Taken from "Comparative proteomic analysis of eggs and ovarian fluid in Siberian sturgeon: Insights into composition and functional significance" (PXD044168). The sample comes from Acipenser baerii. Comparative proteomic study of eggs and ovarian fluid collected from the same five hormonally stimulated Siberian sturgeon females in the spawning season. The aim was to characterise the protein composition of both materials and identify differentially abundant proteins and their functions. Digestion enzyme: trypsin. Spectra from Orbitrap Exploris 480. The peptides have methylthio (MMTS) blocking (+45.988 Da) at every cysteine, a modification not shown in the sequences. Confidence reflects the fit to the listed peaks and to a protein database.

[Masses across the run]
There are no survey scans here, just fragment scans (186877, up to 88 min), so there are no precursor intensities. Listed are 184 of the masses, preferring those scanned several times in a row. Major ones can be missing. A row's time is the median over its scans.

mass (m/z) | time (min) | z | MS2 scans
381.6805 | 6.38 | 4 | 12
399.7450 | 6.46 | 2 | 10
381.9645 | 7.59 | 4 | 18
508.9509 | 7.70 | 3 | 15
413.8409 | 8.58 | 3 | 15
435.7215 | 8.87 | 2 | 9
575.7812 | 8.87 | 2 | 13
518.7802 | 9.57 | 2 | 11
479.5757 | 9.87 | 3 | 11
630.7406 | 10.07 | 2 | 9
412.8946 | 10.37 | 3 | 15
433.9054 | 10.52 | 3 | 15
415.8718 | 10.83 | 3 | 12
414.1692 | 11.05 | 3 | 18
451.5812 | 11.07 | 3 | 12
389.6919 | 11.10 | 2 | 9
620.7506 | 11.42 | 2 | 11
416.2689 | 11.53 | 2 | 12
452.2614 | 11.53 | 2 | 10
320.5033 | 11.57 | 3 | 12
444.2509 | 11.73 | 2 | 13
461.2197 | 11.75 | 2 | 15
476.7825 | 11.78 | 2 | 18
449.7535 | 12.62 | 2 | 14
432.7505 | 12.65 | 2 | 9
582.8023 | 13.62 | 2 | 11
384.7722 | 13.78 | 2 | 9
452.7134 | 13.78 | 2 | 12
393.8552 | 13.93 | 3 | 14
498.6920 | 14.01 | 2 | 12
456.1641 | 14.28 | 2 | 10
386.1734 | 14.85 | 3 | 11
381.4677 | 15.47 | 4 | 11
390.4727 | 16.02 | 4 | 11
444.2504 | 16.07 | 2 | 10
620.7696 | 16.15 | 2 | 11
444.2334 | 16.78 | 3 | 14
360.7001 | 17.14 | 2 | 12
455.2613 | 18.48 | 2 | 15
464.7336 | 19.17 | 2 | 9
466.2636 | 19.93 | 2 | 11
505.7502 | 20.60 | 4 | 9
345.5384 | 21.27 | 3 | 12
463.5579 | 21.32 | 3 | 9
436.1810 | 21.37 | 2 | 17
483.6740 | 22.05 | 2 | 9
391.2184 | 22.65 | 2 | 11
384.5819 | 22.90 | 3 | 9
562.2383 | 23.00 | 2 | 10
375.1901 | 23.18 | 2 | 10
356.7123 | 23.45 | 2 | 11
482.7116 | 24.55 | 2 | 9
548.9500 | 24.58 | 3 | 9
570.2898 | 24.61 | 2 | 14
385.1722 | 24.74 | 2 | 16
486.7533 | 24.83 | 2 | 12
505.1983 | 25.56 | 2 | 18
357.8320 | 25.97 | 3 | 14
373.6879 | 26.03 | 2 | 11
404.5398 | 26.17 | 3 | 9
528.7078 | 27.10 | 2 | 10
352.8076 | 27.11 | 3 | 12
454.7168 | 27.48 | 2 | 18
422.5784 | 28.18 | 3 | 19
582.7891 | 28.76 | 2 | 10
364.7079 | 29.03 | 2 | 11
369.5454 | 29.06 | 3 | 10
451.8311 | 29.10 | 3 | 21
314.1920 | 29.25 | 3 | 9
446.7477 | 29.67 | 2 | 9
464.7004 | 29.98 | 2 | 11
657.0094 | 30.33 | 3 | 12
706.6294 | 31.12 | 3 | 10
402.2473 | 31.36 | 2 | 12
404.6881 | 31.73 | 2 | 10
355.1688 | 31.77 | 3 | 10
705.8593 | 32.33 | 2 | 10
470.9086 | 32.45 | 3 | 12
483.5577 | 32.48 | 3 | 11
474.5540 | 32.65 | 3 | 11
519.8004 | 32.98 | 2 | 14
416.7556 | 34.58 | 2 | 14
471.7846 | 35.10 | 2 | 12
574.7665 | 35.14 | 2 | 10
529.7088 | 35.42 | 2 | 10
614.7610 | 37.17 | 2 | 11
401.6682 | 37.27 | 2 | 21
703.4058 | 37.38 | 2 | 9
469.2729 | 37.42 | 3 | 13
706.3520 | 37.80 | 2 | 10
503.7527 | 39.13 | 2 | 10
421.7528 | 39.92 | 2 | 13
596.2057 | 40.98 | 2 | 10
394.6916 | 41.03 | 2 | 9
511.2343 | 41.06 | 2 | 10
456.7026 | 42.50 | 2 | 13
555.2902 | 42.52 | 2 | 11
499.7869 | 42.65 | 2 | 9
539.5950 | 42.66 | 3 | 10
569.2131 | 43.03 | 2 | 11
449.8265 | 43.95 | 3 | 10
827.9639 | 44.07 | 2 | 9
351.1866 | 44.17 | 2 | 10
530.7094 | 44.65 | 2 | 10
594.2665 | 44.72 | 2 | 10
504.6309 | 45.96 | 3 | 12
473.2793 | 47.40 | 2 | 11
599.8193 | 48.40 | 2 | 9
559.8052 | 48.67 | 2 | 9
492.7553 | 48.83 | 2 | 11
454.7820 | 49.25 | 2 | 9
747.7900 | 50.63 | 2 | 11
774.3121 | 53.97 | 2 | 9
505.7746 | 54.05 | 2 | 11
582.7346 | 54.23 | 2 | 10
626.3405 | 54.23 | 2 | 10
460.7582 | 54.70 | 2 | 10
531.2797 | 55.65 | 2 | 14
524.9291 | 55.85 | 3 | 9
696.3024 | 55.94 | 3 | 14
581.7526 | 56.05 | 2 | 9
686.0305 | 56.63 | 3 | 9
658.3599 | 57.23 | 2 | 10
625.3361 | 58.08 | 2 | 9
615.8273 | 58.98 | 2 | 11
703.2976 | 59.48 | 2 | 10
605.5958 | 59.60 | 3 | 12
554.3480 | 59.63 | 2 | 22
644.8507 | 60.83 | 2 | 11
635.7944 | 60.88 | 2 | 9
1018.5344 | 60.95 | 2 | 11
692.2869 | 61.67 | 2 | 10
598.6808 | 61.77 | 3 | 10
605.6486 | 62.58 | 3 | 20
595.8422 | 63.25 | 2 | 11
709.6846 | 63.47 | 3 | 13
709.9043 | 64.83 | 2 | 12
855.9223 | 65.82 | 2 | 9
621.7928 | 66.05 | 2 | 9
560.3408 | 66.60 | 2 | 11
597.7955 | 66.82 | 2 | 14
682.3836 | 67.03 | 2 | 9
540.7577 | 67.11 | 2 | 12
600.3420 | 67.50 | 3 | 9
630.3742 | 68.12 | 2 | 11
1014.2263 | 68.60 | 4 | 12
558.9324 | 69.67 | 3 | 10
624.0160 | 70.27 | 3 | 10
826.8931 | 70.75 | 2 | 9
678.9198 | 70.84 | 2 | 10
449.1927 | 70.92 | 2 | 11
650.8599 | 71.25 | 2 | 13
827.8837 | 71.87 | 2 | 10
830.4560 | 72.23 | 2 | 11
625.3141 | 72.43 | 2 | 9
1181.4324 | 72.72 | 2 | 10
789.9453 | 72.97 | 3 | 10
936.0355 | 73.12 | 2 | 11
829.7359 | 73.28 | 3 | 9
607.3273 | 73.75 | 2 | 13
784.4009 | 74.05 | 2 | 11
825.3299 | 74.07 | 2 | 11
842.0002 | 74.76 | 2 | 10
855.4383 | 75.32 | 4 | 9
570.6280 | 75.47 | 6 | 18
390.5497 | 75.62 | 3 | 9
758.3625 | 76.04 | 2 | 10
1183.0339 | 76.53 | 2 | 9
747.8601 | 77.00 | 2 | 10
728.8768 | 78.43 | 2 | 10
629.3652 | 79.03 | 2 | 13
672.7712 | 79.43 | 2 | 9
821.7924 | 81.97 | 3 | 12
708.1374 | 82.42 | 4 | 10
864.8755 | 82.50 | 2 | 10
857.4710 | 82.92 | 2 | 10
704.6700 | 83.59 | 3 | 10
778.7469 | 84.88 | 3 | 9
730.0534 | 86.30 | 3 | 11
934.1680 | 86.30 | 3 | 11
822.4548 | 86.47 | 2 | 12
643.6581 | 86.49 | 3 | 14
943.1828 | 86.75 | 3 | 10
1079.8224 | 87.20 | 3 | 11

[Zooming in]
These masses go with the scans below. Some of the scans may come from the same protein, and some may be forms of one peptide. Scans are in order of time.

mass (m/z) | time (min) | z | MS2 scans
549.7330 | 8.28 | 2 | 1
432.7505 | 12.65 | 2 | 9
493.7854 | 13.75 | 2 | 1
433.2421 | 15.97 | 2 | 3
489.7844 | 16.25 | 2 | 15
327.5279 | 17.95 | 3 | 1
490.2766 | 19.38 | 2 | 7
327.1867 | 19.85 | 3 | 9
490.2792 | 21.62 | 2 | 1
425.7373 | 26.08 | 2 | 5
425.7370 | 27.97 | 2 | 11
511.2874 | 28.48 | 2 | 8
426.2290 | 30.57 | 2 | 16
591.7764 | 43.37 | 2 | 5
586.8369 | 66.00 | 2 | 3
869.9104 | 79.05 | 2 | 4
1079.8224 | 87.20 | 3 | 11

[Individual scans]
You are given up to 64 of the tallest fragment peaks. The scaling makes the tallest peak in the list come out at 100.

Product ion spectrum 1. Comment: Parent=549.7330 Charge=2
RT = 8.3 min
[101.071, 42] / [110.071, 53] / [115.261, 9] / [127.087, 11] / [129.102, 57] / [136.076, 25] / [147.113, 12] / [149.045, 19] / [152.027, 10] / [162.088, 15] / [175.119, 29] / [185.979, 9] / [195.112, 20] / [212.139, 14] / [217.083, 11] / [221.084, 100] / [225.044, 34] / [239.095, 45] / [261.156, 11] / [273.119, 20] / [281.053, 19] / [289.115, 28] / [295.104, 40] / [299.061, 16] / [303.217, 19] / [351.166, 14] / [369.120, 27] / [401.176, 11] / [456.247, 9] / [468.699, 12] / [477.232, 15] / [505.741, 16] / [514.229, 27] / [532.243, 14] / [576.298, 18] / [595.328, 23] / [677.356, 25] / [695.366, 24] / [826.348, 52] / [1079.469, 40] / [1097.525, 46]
Likeliest peptide: SGQCTVESNK
Assignment confidence: near certain
From: Vitellogenin-like (AOXY_G13922, A0AAD8G1Q3, Acipenser oxyrinchus)
Peaks accounted for: y1+ +K (147.113); y2+ +N (261.156); y4+ +ES (477.232); y5+ +V (576.298); y6+ +T (677.356); y7+ +C (826.348); b3+ +SGQ (273.119); y1-H2O+ (129.102); y8-H2O++ (468.699); imm Q (101.071)

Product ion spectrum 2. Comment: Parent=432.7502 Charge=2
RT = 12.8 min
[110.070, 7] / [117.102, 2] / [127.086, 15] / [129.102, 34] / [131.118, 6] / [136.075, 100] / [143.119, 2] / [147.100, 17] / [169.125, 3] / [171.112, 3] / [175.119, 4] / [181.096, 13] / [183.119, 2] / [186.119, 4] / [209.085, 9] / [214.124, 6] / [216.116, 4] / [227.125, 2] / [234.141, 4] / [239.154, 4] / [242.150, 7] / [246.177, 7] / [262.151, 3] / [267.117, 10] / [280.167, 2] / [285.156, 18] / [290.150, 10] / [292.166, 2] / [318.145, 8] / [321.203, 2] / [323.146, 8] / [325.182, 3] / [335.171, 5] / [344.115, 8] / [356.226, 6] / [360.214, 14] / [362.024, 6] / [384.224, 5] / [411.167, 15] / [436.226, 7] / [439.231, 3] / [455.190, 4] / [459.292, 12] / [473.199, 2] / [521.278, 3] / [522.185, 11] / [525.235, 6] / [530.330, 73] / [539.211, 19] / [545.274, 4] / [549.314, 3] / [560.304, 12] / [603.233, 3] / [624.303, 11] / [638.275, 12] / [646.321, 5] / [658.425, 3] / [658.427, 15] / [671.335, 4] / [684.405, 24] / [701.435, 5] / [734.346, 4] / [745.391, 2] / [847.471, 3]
Likeliest peptide: YK(carb)AVNVK
Assignment confidence: very likely
From: Vitellogenin-like (AOXY_G13922, A0AAD8G1Q3, Acipenser oxyrinchus)
Peaks accounted for: y4+ (459.292); y5+ +A (530.330); y6+ +K(carb) (701.435); b2+ +YK(carb) (335.171); y1-H2O+ (129.102); y6-NH3+ (684.405); b2-NH3+ (318.145); AVN internal (285.156); AVNV internal (384.224); imm Y (136.075)

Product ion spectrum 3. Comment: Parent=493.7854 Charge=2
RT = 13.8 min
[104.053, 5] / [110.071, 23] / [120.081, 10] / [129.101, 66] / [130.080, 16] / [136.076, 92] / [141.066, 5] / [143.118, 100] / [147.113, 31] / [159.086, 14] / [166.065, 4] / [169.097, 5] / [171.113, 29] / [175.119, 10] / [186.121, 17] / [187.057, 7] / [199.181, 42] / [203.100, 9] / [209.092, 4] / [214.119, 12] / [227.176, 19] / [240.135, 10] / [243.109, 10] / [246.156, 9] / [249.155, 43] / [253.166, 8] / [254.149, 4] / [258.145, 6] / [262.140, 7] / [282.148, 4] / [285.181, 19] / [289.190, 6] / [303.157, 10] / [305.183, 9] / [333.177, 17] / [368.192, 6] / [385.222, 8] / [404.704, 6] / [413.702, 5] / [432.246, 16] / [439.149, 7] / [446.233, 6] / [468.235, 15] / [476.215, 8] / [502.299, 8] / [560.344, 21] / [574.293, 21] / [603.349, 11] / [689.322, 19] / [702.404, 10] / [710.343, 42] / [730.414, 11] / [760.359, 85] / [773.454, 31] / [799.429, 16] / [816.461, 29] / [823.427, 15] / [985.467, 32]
Likeliest peptide: AVNVK(carb)VADK
Assignment confidence: very likely
From: Vitellogenin-like (AOXY_G13922, A0AAD8G1Q3, Acipenser oxyrinchus) (or a close relative)
Peaks accounted for: y1+ +K (147.113); y2+ +D (262.140); y3+ +A (333.177); y4+ +V (432.246); y5+ +K(carb) (603.349); y7+ +NV (816.461); b2+ +AV (171.113); y1-H2O+ (129.101); y7-NH3+ (799.429); b8-NH3+ (823.427); a2+ (143.118); NVK(carb) internal (385.222)

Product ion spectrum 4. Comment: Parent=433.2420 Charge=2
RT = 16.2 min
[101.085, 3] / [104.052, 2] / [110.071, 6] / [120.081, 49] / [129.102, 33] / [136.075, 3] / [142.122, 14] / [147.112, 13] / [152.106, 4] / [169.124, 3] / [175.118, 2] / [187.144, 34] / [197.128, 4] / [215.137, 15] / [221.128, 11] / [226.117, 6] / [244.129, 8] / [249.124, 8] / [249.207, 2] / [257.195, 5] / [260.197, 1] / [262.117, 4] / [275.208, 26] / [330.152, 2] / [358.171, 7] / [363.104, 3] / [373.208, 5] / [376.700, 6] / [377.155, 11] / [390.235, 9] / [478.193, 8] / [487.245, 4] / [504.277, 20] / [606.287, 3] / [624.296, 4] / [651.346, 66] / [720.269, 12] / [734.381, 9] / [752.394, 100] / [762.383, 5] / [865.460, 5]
Likeliest peptide: ITFNDKK
Assignment confidence: near certain
From: Vitellogenin-like (AOXY_G13922, A0AAD8G1Q3, Acipenser oxyrinchus)
Peaks accounted for: y1+ +K (147.112); y2+ +K (275.208); y3+ +D (390.235); y4+ +N (504.277); y5+ +F (651.346); y6+ +T (752.394); y6++ (376.700); b2+ +IT (215.137); y1-H2O+ (129.102); y2-H2O+ (257.195); y3-NH3+ (373.208); y4-NH3++ (244.129); y6-H2O+ (734.381); b2-H2O+ (197.128); a2+ (187.144); TF-CO internal (221.128); TF internal (249.124); FN internal (262.117); NDK internal (358.171); TFND internal (478.193); imm F (120.081)

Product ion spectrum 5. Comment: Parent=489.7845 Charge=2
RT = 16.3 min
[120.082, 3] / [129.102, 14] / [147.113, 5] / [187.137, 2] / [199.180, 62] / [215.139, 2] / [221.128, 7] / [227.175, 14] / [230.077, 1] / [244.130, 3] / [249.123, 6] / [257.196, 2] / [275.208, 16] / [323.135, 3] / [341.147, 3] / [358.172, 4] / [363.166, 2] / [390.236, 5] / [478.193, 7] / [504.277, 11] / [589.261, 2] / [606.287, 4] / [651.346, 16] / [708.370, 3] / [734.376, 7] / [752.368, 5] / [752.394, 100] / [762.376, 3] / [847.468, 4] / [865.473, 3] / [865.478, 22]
Compared with scan 4, the neutral mass is about 113.08 Da heavier. The peaks in common include scan 4's y1+, y2+, y3+, y4+, y5+ and y6+.
Likeliest peptide: IITFNDKK
Assignment confidence: near certain
From: Vitellogenin-like (AOXY_G13922, A0AAD8G1Q3, Acipenser oxyrinchus)
Peaks accounted for: y1+ +K (147.113); y2+ +K (275.208); y3+ +D (390.236); y4+ +N (504.277); y5+ +F (651.346); y6+ +T (752.394); y7+ +I (865.478); b2+ +II (227.175); y1-H2O+ (129.102); y2-H2O+ (257.196); y4-NH3++ (244.130); y6-H2O+ (734.376); y7-H2O+ (847.468); a2+ (199.180); IT internal (215.139); TF-CO internal (221.128); ND internal (230.077); TF internal (249.123); NDK internal (358.172); TFN internal (363.166); TFND internal (478.193); imm F (120.082)

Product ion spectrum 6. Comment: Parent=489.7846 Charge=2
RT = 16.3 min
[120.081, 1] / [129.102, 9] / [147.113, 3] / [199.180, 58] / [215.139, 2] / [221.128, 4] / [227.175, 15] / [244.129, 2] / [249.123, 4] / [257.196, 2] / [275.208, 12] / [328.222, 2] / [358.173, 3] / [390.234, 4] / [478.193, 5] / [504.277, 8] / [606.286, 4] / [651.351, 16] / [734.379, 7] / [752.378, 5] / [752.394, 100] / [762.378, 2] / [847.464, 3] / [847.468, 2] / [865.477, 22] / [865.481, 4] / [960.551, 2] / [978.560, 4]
The same precursor as scan 5 and at about the same time. Recurring here: that scan's b2+, y1+, y2+, y3+, y4+, y5+, y6+ and y7+.
Likeliest peptide: IITFNDKK
Assignment confidence: near certain
From: Vitellogenin-like (AOXY_G13922, A0AAD8G1Q3, Acipenser oxyrinchus)
Peaks accounted for: y1+ +K (147.113); y2+ +K (275.208); y3+ +D (390.234); y4+ +N (504.277); y5+ +F (651.351); y6+ +T (752.394); y7+ +I (865.477); b2+ +II (227.175); b3+ +T (328.222); y1-H2O+ (129.102); y2-H2O+ (257.196); y4-NH3++ (244.129); y6-H2O+ (734.379); y7-H2O+ (847.468); a2+ (199.180); parent+ (978.560); IT internal (215.139); TF-CO internal (221.128); TF internal (249.123); NDK internal (358.173); TFND internal (478.193); imm F (120.081)

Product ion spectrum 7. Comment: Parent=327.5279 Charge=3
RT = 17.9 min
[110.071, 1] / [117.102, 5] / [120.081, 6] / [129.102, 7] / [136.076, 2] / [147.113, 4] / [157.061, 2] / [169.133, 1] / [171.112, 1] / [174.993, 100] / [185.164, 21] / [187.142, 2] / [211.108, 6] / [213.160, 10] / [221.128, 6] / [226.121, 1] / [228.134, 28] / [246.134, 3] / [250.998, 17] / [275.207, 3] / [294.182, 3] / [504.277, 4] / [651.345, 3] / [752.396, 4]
Likeliest peptide: IITFNDKK isolated at M+2
Assignment confidence: very likely
From: Vitellogenin-like (AOXY_G13922, A0AAD8G1Q3, Acipenser oxyrinchus)
Peaks accounted for: y1+ +K (147.113); y2+ +K (275.207); y4+ +ND (504.277); y5+ +F (651.345); y6+ +T (752.396); y1-H2O+ (129.102); imm F (120.081)

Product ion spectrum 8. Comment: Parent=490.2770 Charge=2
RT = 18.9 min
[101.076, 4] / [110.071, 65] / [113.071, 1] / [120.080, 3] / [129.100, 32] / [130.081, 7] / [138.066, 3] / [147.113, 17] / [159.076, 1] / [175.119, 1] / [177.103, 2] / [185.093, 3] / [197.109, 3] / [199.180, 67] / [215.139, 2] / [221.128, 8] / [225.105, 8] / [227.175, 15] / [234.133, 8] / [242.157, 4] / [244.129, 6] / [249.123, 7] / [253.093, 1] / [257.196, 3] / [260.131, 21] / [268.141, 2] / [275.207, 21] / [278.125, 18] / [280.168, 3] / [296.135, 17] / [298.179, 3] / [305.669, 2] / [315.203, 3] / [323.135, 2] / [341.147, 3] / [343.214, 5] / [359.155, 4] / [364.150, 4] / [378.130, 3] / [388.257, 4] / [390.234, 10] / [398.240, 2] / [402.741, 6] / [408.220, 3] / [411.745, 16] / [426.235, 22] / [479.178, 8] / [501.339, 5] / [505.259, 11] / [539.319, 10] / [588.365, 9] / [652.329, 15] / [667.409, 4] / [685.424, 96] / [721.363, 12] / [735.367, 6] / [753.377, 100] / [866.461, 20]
Against scan 6, the neutral mass is about 0.98 Da heavier. The peaks in common include scan 6's b2+, y1+, y2+ and y3+. Moved by the same mass: that scan's y4+ to 505.259, y5+ to 652.329, y6+ to 753.377, y7+ to 866.461.
Likeliest peptide: IITFN(deam)DKK
Assignment confidence: near certain
From: Vitellogenin-like (AOXY_G13922, A0AAD8G1Q3, Acipenser oxyrinchus)
Peaks accounted for: y1+ +K (147.113); y2+ +K (275.207); y3+ +D (390.234); y4+ +N(deam) (505.259); y5+ +F (652.329); y6+ +T (753.377); y7+ +I (866.461); b2+ +II (227.175); y1-H2O+ (129.100); y2-H2O+ (257.196); y4-H2O++ (244.129); y6-H2O+ (735.367); b7-H2O++ (408.220); a2+ (199.180); N(deam)DK internal (359.155); TFN(deam) internal (364.150); FN(deam)D internal (378.130); TFN(deam)D internal (479.178); imm F (120.080)

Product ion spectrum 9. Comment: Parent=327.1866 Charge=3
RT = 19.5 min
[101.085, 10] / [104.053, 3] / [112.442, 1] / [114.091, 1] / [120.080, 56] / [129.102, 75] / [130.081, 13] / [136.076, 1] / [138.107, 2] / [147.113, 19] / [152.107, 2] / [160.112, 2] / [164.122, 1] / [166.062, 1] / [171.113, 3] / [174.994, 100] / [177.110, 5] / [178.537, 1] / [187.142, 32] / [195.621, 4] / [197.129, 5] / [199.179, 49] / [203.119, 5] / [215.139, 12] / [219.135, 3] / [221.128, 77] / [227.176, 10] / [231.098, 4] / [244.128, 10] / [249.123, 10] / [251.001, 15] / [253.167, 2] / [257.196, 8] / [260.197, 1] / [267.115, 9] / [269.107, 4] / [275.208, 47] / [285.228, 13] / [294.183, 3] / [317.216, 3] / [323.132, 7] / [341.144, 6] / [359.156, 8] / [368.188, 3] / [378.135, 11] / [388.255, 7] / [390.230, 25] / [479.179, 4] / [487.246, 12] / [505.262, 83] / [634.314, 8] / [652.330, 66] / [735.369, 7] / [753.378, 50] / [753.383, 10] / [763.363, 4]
The same neutral mass as scan 8, at another charge. Shared peaks include scan 8's b2+, y1+, y2+, y3+, y4+, y5+ and y6+.
Likeliest peptide: IITFN(deam)DKK
Assignment confidence: near certain
From: Vitellogenin-like (AOXY_G13922, A0AAD8G1Q3, Acipenser oxyrinchus)
Peaks accounted for: y1+ +K (147.113); y2+ +K (275.208); y2++ (138.107); y3+ +D (390.230); y3++ (195.621); y4+ +N(deam) (505.262); y5+ +F (652.330); y6+ +T (753.378); b2+ +II (227.176); y1-H2O+ (129.102); y2-H2O+ (257.196); y4-H2O++ (244.128); y5-H2O+ (634.314); y6-H2O+ (735.369); y6-H2O++ (368.188); a2+ (199.179); IT-CO internal (187.142); IT-H2O internal (197.129); IT internal (215.139); TF-CO internal (221.128); TF internal (249.123); N(deam)DK internal (359.156); TFN(deam)D internal (479.179); imm F (120.080)

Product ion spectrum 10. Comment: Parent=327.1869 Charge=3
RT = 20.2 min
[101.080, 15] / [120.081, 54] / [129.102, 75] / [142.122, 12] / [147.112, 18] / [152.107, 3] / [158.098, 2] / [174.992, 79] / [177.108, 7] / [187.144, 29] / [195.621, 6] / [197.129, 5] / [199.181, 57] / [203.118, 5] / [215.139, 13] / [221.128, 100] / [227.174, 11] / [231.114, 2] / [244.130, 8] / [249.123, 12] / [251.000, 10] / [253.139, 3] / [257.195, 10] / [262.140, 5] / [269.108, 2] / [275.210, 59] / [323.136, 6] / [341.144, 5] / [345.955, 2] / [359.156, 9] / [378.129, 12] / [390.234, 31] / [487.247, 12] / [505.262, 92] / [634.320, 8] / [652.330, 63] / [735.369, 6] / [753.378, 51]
Same neutral mass as scan 8, in a different charge state. The peaks in common include scan 8's b2+, y1+, y2+, y3+, y4+, y5+ and y6+.
Likeliest peptide: IITFN(deam)DKK
Assignment confidence: near certain
From: Vitellogenin-like (AOXY_G13922, A0AAD8G1Q3, Acipenser oxyrinchus)
Peaks accounted for: y1+ +K (147.112); y2+ +K (275.210); y3+ +D (390.234); y3++ (195.621); y4+ +N(deam) (505.262); y4++ (253.139); y5+ +F (652.330); y6+ +T (753.378); b2+ +II (227.174); y1-H2O+ (129.102); y2-H2O+ (257.195); y4-H2O+ (487.247); y4-H2O++ (244.130); y5-H2O+ (634.320); y6-H2O+ (735.369); a2+ (199.181); IT-CO internal (187.144); IT-H2O internal (197.129); IT internal (215.139); TF-CO internal (221.128); TF-H2O internal (231.114); TF internal (249.123); N(deam)DK internal (359.156); FN(deam)D internal (378.129); imm F (120.081)

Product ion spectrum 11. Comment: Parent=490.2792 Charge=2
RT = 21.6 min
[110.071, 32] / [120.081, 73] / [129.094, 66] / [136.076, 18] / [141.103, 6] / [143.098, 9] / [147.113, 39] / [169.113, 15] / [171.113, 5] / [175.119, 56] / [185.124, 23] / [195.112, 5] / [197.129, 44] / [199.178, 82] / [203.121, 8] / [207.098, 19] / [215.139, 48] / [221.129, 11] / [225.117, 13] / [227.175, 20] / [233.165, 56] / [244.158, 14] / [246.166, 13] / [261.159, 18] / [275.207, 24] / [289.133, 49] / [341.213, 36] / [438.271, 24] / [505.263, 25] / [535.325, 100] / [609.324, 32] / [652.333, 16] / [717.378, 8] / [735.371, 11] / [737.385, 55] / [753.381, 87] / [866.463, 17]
Same precursor as scan 8, but 3 min later. Recurring here: that scan's b2+, y1+, y2+, y4+, y5+, y6+ and y7+.
Likeliest peptide: IITFN(deam)DKK
Assignment confidence: very likely
From: Vitellogenin-like (AOXY_G13922, A0AAD8G1Q3, Acipenser oxyrinchus)
Peaks accounted for: y1+ +K (147.113); y2+ +K (275.207); y4+ +N(deam)D (505.263); y5+ +F (652.333); y6+ +T (753.381); y7+ +I (866.463); b2+ +II (227.175); y6-H2O+ (735.371); a2+ (199.178); imm F (120.081)

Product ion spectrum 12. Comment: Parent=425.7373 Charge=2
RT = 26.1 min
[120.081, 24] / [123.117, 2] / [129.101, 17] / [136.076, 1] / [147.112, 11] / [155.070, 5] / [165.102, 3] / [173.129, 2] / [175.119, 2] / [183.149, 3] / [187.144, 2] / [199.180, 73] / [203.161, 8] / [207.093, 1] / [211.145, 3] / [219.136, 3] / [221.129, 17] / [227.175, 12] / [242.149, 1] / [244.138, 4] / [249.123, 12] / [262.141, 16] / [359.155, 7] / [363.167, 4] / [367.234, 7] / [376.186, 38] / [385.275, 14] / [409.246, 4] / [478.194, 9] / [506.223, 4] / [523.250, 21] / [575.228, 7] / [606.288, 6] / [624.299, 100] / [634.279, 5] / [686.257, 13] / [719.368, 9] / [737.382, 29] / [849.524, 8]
Relative to scan 5, this peptide measures about 128.09 Da lighter. The peaks in common include scan 5's b2+ and y1+. Shifted by that mass: scan 5's y3+ to 262.141 (y2+ here), y4+ to 376.186 (y3+ here), y5+ to 523.250 (y4+ here), y6+ to 624.299 (y5+ here), y7+ to 737.382 (y6+ here).
Likeliest peptide: IITFNDK
Assignment confidence: near certain
From: Vitellogenin-like (AOXY_G13922, A0AAD8G1Q3, Acipenser oxyrinchus)
Peaks accounted for: y1+ +K (147.112); y2+ +D (262.141); y3+ +N (376.186); y4+ +F (523.250); y5+ +T (624.299); y6+ +I (737.382); b2+ +II (227.175); y1-H2O+ (129.101); y3-NH3+ (359.155); y4-NH3+ (506.223); y5-H2O+ (606.288); y6-H2O+ (719.368); a2+ (199.180); TF-CO internal (221.129); TF internal (249.123); TFN internal (363.167); TFND internal (478.194); imm F (120.081)

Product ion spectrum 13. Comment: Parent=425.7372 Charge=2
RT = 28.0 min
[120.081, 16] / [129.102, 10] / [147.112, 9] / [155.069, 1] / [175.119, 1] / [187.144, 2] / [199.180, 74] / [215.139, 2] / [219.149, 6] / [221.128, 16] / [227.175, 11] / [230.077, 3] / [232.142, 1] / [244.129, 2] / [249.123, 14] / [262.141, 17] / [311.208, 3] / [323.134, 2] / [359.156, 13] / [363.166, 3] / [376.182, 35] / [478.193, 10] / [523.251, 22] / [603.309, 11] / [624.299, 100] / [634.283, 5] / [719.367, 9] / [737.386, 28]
The same precursor as scan 12, but 2 min later. Shared peaks include that scan's b2+, y1+, y2+, y3+, y4+, y5+ and y6+.
Likeliest peptide: IITFNDK
Assignment confidence: near certain
From: Vitellogenin-like (AOXY_G13922, A0AAD8G1Q3, Acipenser oxyrinchus)
Peaks accounted for: y1+ +K (147.112); y2+ +D (262.141); y3+ +N (376.182); y4+ +F (523.251); y5+ +T (624.299); y6+ +I (737.386); b2+ +II (227.175); y1-H2O+ (129.102); y2-H2O+ (244.129); y3-NH3+ (359.156); y6-H2O+ (719.367); a2+ (199.180); IT-CO internal (187.144); IT internal (215.139); TF-CO internal (221.128); ND internal (230.077); TF internal (249.123); TFN internal (363.166); TFND internal (478.193); imm F (120.081)

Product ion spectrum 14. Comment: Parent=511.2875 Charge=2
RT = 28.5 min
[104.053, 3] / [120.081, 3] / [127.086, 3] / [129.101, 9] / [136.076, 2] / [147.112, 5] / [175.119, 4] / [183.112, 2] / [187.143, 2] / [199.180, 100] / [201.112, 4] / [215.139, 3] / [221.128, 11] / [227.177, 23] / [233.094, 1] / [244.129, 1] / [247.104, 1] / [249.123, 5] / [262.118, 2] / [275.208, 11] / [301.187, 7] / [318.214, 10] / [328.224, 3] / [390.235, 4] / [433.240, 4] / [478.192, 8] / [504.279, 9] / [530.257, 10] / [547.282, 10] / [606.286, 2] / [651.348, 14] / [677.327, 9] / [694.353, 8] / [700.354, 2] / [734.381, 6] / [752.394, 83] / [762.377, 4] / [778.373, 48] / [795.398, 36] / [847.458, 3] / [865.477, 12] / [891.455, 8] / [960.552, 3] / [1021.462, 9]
Relative to scan 6, this peptide measures about 43.01 Da heavier. Shared peaks include scan 6's b2+, b3+ and y1+. Moved by the same mass: scan 6's y2+ to 318.214, y3+ to 433.240, y4+ to 547.282, y5+ to 694.353, y6+ to 795.398.
Likeliest peptide: IITFNDK(carb)K
Assignment confidence: very likely
From: Vitellogenin-like (AOXY_G13922, A0AAD8G1Q3, Acipenser oxyrinchus)
Peaks accounted for: y1+ +K (147.112); y2+ +K(carb) (318.214); y3+ +D (433.240); y4+ +N (547.282); y5+ +F (694.353); y6+ +T (795.398); b2+ +II (227.177); b3+ +T (328.224); y1-H2O+ (129.101); y2-NH3+ (301.187); y4-NH3+ (530.257); y5-NH3+ (677.327); y6-NH3+ (778.373); y7-NH3+ (891.455); a2+ (199.180); IT-CO internal (187.143); IT internal (215.139); TF-CO internal (221.128); TF internal (249.123); FN internal (262.118); TFND internal (478.192); imm F (120.081)

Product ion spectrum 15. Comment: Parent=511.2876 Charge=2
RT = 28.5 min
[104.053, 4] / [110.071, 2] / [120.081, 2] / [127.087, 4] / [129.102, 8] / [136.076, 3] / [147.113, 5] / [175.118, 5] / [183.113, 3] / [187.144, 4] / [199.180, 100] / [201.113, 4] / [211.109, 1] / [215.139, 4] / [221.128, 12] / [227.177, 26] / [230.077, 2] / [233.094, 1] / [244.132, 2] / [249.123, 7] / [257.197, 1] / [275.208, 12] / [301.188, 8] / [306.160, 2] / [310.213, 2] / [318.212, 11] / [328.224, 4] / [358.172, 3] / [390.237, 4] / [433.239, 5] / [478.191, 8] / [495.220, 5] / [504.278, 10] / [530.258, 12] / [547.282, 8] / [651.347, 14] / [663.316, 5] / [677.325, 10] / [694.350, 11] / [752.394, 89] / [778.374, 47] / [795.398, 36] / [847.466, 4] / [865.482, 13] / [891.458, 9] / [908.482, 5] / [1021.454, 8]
Same precursor as scan 14 and at about the same time. Shared peaks include scan 14's b2+, b3+, y1+, y2+, y3+, y4+, y5+ and y6+.
Likeliest peptide: IITFNDK(carb)K
Assignment confidence: very likely
From: Vitellogenin-like (AOXY_G13922, A0AAD8G1Q3, Acipenser oxyrinchus)
Peaks accounted for: y1+ +K (147.113); y2+ +K(carb) (318.212); y3+ +D (433.239); y4+ +N (547.282); y5+ +F (694.350); y6+ +T (795.398); y7+ +I (908.482); b2+ +II (227.177); b3+ +T (328.224); y1-H2O+ (129.102); y2-NH3+ (301.188); y4-NH3+ (530.258); y5-NH3+ (677.325); y6-NH3+ (778.374); y7-NH3+ (891.458); b3-H2O+ (310.213); a2+ (199.180); IT-CO internal (187.144); IT internal (215.139); TF-CO internal (221.128); ND internal (230.077); TF internal (249.123); TFND internal (478.191); imm F (120.081)

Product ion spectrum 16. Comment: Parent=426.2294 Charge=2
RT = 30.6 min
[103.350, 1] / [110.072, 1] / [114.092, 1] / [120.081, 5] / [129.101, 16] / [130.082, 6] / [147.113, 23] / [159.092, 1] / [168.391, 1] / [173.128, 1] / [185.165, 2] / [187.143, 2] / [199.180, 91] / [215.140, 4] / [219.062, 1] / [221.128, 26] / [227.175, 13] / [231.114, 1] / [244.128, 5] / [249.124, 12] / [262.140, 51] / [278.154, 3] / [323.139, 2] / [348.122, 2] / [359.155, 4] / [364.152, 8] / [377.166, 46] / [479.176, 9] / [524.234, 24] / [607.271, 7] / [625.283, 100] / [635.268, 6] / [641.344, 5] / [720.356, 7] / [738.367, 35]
Relative to scan 12, the neutral mass is about 0.98 Da heavier. Shared peaks include that scan's b2+, y1+ and y2+. Moved by the same mass: that scan's y3+ to 377.166, y4+ to 524.234, y5+ to 625.283, y6+ to 738.367.
Likeliest peptide: IITFN(deam)DK
Assignment confidence: very likely
From: Vitellogenin-like (AOXY_G13922, A0AAD8G1Q3, Acipenser oxyrinchus)
Peaks accounted for: y1+ +K (147.113); y2+ +D (262.140); y3+ +N(deam) (377.166); y4+ +F (524.234); y5+ +T (625.283); y6+ +I (738.367); b2+ +II (227.175); y1-H2O+ (129.101); y2-H2O+ (244.128); y3-H2O+ (359.155); y5-H2O+ (607.271); y6-H2O+ (720.356); a2+ (199.180); IT-CO internal (187.143); IT internal (215.140); TF-CO internal (221.128); TF-H2O internal (231.114); TF internal (249.124); TFN(deam) internal (364.152); TFN(deam)D internal (479.176); imm F (120.081)

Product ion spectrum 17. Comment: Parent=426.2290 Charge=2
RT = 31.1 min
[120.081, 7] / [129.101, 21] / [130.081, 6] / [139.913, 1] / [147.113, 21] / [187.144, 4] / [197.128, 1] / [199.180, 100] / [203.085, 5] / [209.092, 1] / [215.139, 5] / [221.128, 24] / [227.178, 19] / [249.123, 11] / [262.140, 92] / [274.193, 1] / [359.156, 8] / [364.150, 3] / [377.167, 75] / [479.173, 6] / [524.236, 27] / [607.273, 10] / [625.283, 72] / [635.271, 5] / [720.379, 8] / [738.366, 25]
Same precursor as scan 16. Shared peaks include that scan's b2+, y1+, y2+, y3+, y4+, y5+ and y6+.
Likeliest peptide: IITFN(deam)DK
Assignment confidence: very likely
From: Vitellogenin-like (AOXY_G13922, A0AAD8G1Q3, Acipenser oxyrinchus)
Peaks accounted for: y1+ +K (147.113); y2+ +D (262.140); y3+ +N(deam) (377.167); y4+ +F (524.236); y5+ +T (625.283); y6+ +I (738.366); b2+ +II (227.178); y1-H2O+ (129.101); y3-H2O+ (359.156); y5-H2O+ (607.273); a2+ (199.180); IT-CO internal (187.144); IT-H2O internal (197.128); IT internal (215.139); TF-CO internal (221.128); TF internal (249.123); TFN(deam) internal (364.150); imm F (120.081)

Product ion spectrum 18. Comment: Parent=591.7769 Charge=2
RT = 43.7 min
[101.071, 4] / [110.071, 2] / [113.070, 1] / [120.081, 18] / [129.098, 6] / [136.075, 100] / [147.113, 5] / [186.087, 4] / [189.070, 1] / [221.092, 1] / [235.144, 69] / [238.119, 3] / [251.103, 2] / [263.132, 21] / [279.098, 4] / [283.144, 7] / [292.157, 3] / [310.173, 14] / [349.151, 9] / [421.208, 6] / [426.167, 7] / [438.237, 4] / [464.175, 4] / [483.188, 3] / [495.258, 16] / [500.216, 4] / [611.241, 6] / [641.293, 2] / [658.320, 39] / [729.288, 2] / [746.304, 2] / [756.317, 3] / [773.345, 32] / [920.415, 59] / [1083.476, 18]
Likeliest peptide: VYFDYGQYK
Assignment confidence: near certain
From: Vitellogenin-like (AOXY_G13922, A0AAD8G1Q3, Acipenser oxyrinchus)
Peaks accounted for: y1+ +K (147.113); y2+ +Y (310.173); y3+ +Q (438.237); y4+ +G (495.258); y5+ +Y (658.320); y6+ +D (773.345); y7+ +F (920.415); y8+ +Y (1083.476); y3-NH3+ (421.208); y5-NH3+ (641.293); y6-NH3+ (756.317); a2+ (235.144); GQ internal (186.087); YG internal (221.092); DY-CO internal (251.103); DY internal (279.098); YGQ internal (349.151); YFD internal (426.167); DYGQ internal (464.175); FDYG internal (483.188); imm Q (101.071); imm F (120.081); imm Y (136.075)

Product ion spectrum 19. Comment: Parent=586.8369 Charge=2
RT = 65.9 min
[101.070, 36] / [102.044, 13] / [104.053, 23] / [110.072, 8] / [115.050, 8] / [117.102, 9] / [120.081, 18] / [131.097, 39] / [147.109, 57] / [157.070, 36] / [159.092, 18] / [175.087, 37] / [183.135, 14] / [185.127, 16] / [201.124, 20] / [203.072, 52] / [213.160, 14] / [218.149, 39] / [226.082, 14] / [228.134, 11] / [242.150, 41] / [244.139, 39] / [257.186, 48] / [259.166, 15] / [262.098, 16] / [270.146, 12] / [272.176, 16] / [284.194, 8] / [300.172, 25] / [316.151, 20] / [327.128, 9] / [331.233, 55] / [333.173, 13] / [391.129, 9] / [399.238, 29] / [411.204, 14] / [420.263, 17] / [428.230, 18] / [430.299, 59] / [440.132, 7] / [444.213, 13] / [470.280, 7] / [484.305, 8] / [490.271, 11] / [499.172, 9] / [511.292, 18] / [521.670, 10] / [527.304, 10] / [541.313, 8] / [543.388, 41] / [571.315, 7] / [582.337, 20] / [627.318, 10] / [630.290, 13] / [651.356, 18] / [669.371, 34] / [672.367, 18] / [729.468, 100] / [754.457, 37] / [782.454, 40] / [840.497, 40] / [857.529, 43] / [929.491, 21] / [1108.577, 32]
Likeliest peptide: SDLQWIVLAK
Assignment confidence: near certain
From: Vitellogenin-like (AOXY_G13922, A0AAD8G1Q3, Acipenser oxyrinchus)
Peaks accounted for: y2+ +AK (218.149); y3+ +L (331.233); y4+ +V (430.299); y5+ +I (543.388); y6+ +W (729.468); y7+ +Q (857.529); b3+ +SDL (316.151); b4+ +Q (444.213); b5+ +W (630.290); y2-NH3+ (201.124); y7-NH3+ (840.497); WIV internal (399.238); LQW internal (428.230); LQWI internal (541.313); imm Q (101.070); imm W (159.092)

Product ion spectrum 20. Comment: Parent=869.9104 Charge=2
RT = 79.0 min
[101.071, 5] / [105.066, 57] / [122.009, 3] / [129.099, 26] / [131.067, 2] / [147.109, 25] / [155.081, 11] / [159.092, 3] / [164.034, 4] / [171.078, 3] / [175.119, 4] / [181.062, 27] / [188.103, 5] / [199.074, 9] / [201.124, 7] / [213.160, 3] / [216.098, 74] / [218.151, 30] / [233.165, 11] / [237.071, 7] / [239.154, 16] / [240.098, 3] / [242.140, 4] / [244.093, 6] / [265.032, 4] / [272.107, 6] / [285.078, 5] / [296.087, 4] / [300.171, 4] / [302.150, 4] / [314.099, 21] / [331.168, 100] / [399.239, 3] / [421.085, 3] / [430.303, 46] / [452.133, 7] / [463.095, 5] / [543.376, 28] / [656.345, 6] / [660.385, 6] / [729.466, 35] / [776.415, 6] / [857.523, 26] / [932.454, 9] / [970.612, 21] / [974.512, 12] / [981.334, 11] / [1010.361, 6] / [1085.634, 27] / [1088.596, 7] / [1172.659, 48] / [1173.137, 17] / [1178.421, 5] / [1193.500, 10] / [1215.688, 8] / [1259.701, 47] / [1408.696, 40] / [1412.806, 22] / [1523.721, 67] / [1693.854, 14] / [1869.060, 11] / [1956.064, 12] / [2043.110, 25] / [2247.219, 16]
Compared with scan 19, the neutral mass is about 566.15 Da heavier. Shared peaks include scan 19's y2+, y4+, y6+ and y7+. Shifted by that mass: scan 19's b4+ to 1010.361 (b9+ here).
Likeliest peptide: SQDCSSDLQWIVLAK
Assignment confidence: near certain
From: Vitellogenin-like (AOXY_G13922, A0AAD8G1Q3, Acipenser oxyrinchus)
Peaks accounted for: y2+ +AK (218.151); y4+ +VL (430.303); y6+ +WI (729.466); y7+ +Q (857.523); y8+ +L (970.612); y9+ +D (1085.634); y10+ +S (1172.659); y11+ +S (1259.701); y12+ +C (1408.696); y13+ +D (1523.721); b2+ +SQ (216.098); b9+ (1010.361); y2-NH3+ (201.124); b2-NH3+ (199.074); b3-NH3+ (314.099); b4-NH3+ (463.095); b10-H2O+ (1178.421); a2+ (188.103); IV internal (213.160); QD internal (244.093); DC internal (265.032); WI internal (300.171); WIV internal (399.239); imm Q (101.071); imm W (159.092)

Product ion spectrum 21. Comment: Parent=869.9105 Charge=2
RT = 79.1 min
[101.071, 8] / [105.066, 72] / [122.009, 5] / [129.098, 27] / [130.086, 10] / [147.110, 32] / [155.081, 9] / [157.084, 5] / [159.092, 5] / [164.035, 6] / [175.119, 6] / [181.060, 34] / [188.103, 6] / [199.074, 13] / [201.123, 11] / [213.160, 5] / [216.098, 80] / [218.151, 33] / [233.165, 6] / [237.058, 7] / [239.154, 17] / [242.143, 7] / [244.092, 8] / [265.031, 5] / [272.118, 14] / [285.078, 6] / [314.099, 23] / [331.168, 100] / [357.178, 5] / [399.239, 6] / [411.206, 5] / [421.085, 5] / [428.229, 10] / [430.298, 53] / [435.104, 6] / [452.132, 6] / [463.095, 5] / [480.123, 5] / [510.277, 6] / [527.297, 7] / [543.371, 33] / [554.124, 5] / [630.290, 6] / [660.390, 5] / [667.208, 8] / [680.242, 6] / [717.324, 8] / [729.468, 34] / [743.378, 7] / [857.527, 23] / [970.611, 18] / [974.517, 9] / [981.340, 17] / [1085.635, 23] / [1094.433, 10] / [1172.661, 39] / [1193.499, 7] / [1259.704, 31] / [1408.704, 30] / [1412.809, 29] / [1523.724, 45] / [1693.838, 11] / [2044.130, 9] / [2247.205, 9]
The same precursor as scan 20 and at about the same time. The peaks in common include scan 20's y6+, y7+, y8+, y9+, y10+, y11+, y12+ and y13+.
Likeliest peptide: SQDCSSDLQWIVLAK
Assignment confidence: near certain
From: Vitellogenin-like (AOXY_G13922, A0AAD8G1Q3, Acipenser oxyrinchus)
Peaks accounted for: y2+ +AK (218.151); y4+ +VL (430.298); y6+ +WI (729.468); y7+ +Q (857.527); y8+ +L (970.611); y9+ +D (1085.635); y10+ +S (1172.661); y11+ +S (1259.704); y12+ +C (1408.704); y13+ +D (1523.724); b2+ +SQ (216.098); b4+ +DC (480.123); y1-NH3+ (130.086); y2-NH3+ (201.123); b2-NH3+ (199.074); b3-NH3+ (314.099); b4-NH3+ (463.095); a2+ (188.103); IV internal (213.160); QD internal (244.092); DC internal (265.031); DLQ internal (357.178); WIV internal (399.239); LQW internal (428.229); QWIV internal (527.297); imm Q (101.071); imm W (159.092)

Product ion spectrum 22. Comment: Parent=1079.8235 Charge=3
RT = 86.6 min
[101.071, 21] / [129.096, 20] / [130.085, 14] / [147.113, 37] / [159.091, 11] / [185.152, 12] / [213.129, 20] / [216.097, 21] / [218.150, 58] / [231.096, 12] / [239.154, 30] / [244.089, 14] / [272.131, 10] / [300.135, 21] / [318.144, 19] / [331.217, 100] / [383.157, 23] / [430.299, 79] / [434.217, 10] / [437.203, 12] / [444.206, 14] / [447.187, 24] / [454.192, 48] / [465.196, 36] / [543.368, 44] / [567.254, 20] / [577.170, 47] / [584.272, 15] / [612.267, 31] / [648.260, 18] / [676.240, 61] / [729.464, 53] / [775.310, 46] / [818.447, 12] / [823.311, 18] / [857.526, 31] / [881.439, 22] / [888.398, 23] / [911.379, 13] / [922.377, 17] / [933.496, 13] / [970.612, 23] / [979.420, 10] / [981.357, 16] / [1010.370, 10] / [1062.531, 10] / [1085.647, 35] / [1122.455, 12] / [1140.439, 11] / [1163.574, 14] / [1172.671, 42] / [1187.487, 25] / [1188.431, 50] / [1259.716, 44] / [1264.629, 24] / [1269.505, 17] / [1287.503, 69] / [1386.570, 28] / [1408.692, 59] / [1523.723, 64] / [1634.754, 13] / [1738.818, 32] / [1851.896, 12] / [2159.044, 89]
Relative to scan 21, the neutral mass is about 1498.64 Da heavier. Shared peaks include that scan's y6+, y7+, y8+, y9+, y10+, y11+, y12+ and y13+.
Likeliest peptide: FSTEFPDSCQVVLSQDCSSDLQWIVLAK
Assignment confidence: near certain
From: Vitellogenin-like (AOXY_G13922, A0AAD8G1Q3, Acipenser oxyrinchus)
Peaks accounted for: y1+ +K (147.113); y2+ +A (218.150); y4+ +VL (430.299); y6+ +WI (729.464); y7+ +Q (857.526); y8+ +L (970.612); y9+ +D (1085.647); y10+ +S (1172.671); y11+ +S (1259.716); y12+ +C (1408.692); y13+ +D (1523.723); y15+ +SQ (1738.818); y16+ +L (1851.896); b4+ (465.196); b5+ +F (612.267); b8+ +PDS (911.379); b10+ +CQ (1188.431); b11+ +V (1287.503); b12+ +V (1386.570); y1-NH3+ (130.085); y14-NH3+ (1634.754); b3-H2O+ (318.144); b4-H2O+ (447.187); b11-H2O+ (1269.505); a4+ (437.203); a5+ (584.272); SQ internal (216.097); TE internal (231.096); LSQD internal (444.206); PDSCQ internal (577.170); PDSCQV internal (676.240); imm Q (101.071); imm W (159.091)

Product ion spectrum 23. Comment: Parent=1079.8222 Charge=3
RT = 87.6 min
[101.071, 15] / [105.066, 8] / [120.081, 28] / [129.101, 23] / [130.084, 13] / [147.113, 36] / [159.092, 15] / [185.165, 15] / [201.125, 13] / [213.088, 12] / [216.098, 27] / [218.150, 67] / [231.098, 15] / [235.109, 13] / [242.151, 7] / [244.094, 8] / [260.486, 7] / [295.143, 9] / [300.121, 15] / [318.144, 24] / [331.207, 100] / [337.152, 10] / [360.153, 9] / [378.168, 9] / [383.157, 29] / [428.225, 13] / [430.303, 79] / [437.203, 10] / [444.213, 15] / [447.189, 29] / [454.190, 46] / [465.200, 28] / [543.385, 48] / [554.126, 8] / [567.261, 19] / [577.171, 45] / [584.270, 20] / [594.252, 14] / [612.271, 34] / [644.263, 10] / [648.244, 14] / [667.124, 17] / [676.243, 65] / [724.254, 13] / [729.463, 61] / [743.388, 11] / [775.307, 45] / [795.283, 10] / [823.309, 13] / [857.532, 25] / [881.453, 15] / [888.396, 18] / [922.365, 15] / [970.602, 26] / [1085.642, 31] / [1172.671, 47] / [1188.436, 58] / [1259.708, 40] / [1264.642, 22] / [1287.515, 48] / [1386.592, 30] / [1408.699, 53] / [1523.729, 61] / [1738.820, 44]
Same precursor as scan 22. Shared peaks include that scan's y7+, y8+, y9+, y10+, y11+, y12+, y13+ and y15+.
Likeliest peptide: FSTEFPDSCQVVLSQDCSSDLQWIVLAK
Assignment confidence: near certain
From: Vitellogenin-like (AOXY_G13922, A0AAD8G1Q3, Acipenser oxyrinchus)
Peaks accounted for: y1+ +K (147.113); y2+ +A (218.150); y4+ +VL (430.303); y5+ +I (543.385); y6+ +W (729.463); y7+ +Q (857.532); y8+ +L (970.602); y9+ +D (1085.642); y10+ +S (1172.671); y11+ +S (1259.708); y12+ +C (1408.699); y13+ +D (1523.729); y15+ +SQ (1738.820); b2+ +FS (235.109); b4+ +TE (465.200); b5+ +F (612.271); b10+ (1188.436); b11+ +V (1287.515); b12+ +V (1386.592); y1-H2O+ (129.101); y1-NH3+ (130.084); y2-NH3+ (201.125); b3-H2O+ (318.144); b4-H2O+ (447.189); b5-H2O+ (594.252); a4+ (437.203); a5+ (584.270); PD internal (213.088); SQ internal (216.098); TE internal (231.098); LQ internal (242.151); QD internal (244.094); PDS internal (300.121); TEF internal (378.168); LSQD internal (444.213); PDSCQV internal (676.243); imm Q (101.071); imm F (120.081); imm W (159.092)

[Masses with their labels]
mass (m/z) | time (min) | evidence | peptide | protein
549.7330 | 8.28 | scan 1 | SGQCTVESNK | Vitellogenin-like (A0AAD8G1Q3)
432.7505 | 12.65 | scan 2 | YK(carb)AVNVK | Vitellogenin-like (A0AAD8G1Q3)
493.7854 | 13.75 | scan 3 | AVNVK(carb)VADK | Vitellogenin-like (A0AAD8G1Q3) (or a close relative)
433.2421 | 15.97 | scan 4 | ITFNDKK | Vitellogenin-like (A0AAD8G1Q3)
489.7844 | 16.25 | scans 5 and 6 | IITFNDKK | Vitellogenin-like (A0AAD8G1Q3)
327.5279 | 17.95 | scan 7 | IITFNDKK isolated at M+2 | Vitellogenin-like (A0AAD8G1Q3)
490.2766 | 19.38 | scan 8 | IITFN(deam)DKK | Vitellogenin-like (A0AAD8G1Q3)
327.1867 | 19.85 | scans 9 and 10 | IITFN(deam)DKK | Vitellogenin-like (A0AAD8G1Q3)
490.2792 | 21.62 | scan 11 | IITFN(deam)DKK | Vitellogenin-like (A0AAD8G1Q3)
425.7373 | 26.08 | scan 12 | IITFNDK | Vitellogenin-like (A0AAD8G1Q3)
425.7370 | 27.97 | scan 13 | IITFNDK | Vitellogenin-like (A0AAD8G1Q3)
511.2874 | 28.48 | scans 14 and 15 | IITFNDK(carb)K | Vitellogenin-like (A0AAD8G1Q3)
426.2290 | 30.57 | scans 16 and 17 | IITFN(deam)DK | Vitellogenin-like (A0AAD8G1Q3)
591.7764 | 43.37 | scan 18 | VYFDYGQYK | Vitellogenin-like (A0AAD8G1Q3)
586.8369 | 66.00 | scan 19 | SDLQWIVLAK | Vitellogenin-like (A0AAD8G1Q3)
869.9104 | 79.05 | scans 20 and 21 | SQDCSSDLQWIVLAK | Vitellogenin-like (A0AAD8G1Q3)
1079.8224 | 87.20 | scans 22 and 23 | FSTEFPDSCQVVLSQDCSSDLQWIVLAK | Vitellogenin-like (A0AAD8G1Q3)

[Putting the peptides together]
- Scans 1, 2, 3, 4, 5, 6, 7, 8, 9, 10, 11, 12, 13, 14, 15, 16, 17, 18, 19, 20, 21, 22 and 23: 10 peptides of Vitellogenin-like (AOXY_G13922, A0AAD8G1Q3, Acipenser oxyrinchus). These scans cover residues 1486-1531, 1538-1548 and 1599-1607 of its 1749 residues. 1 of the peptides could also come from a close relative.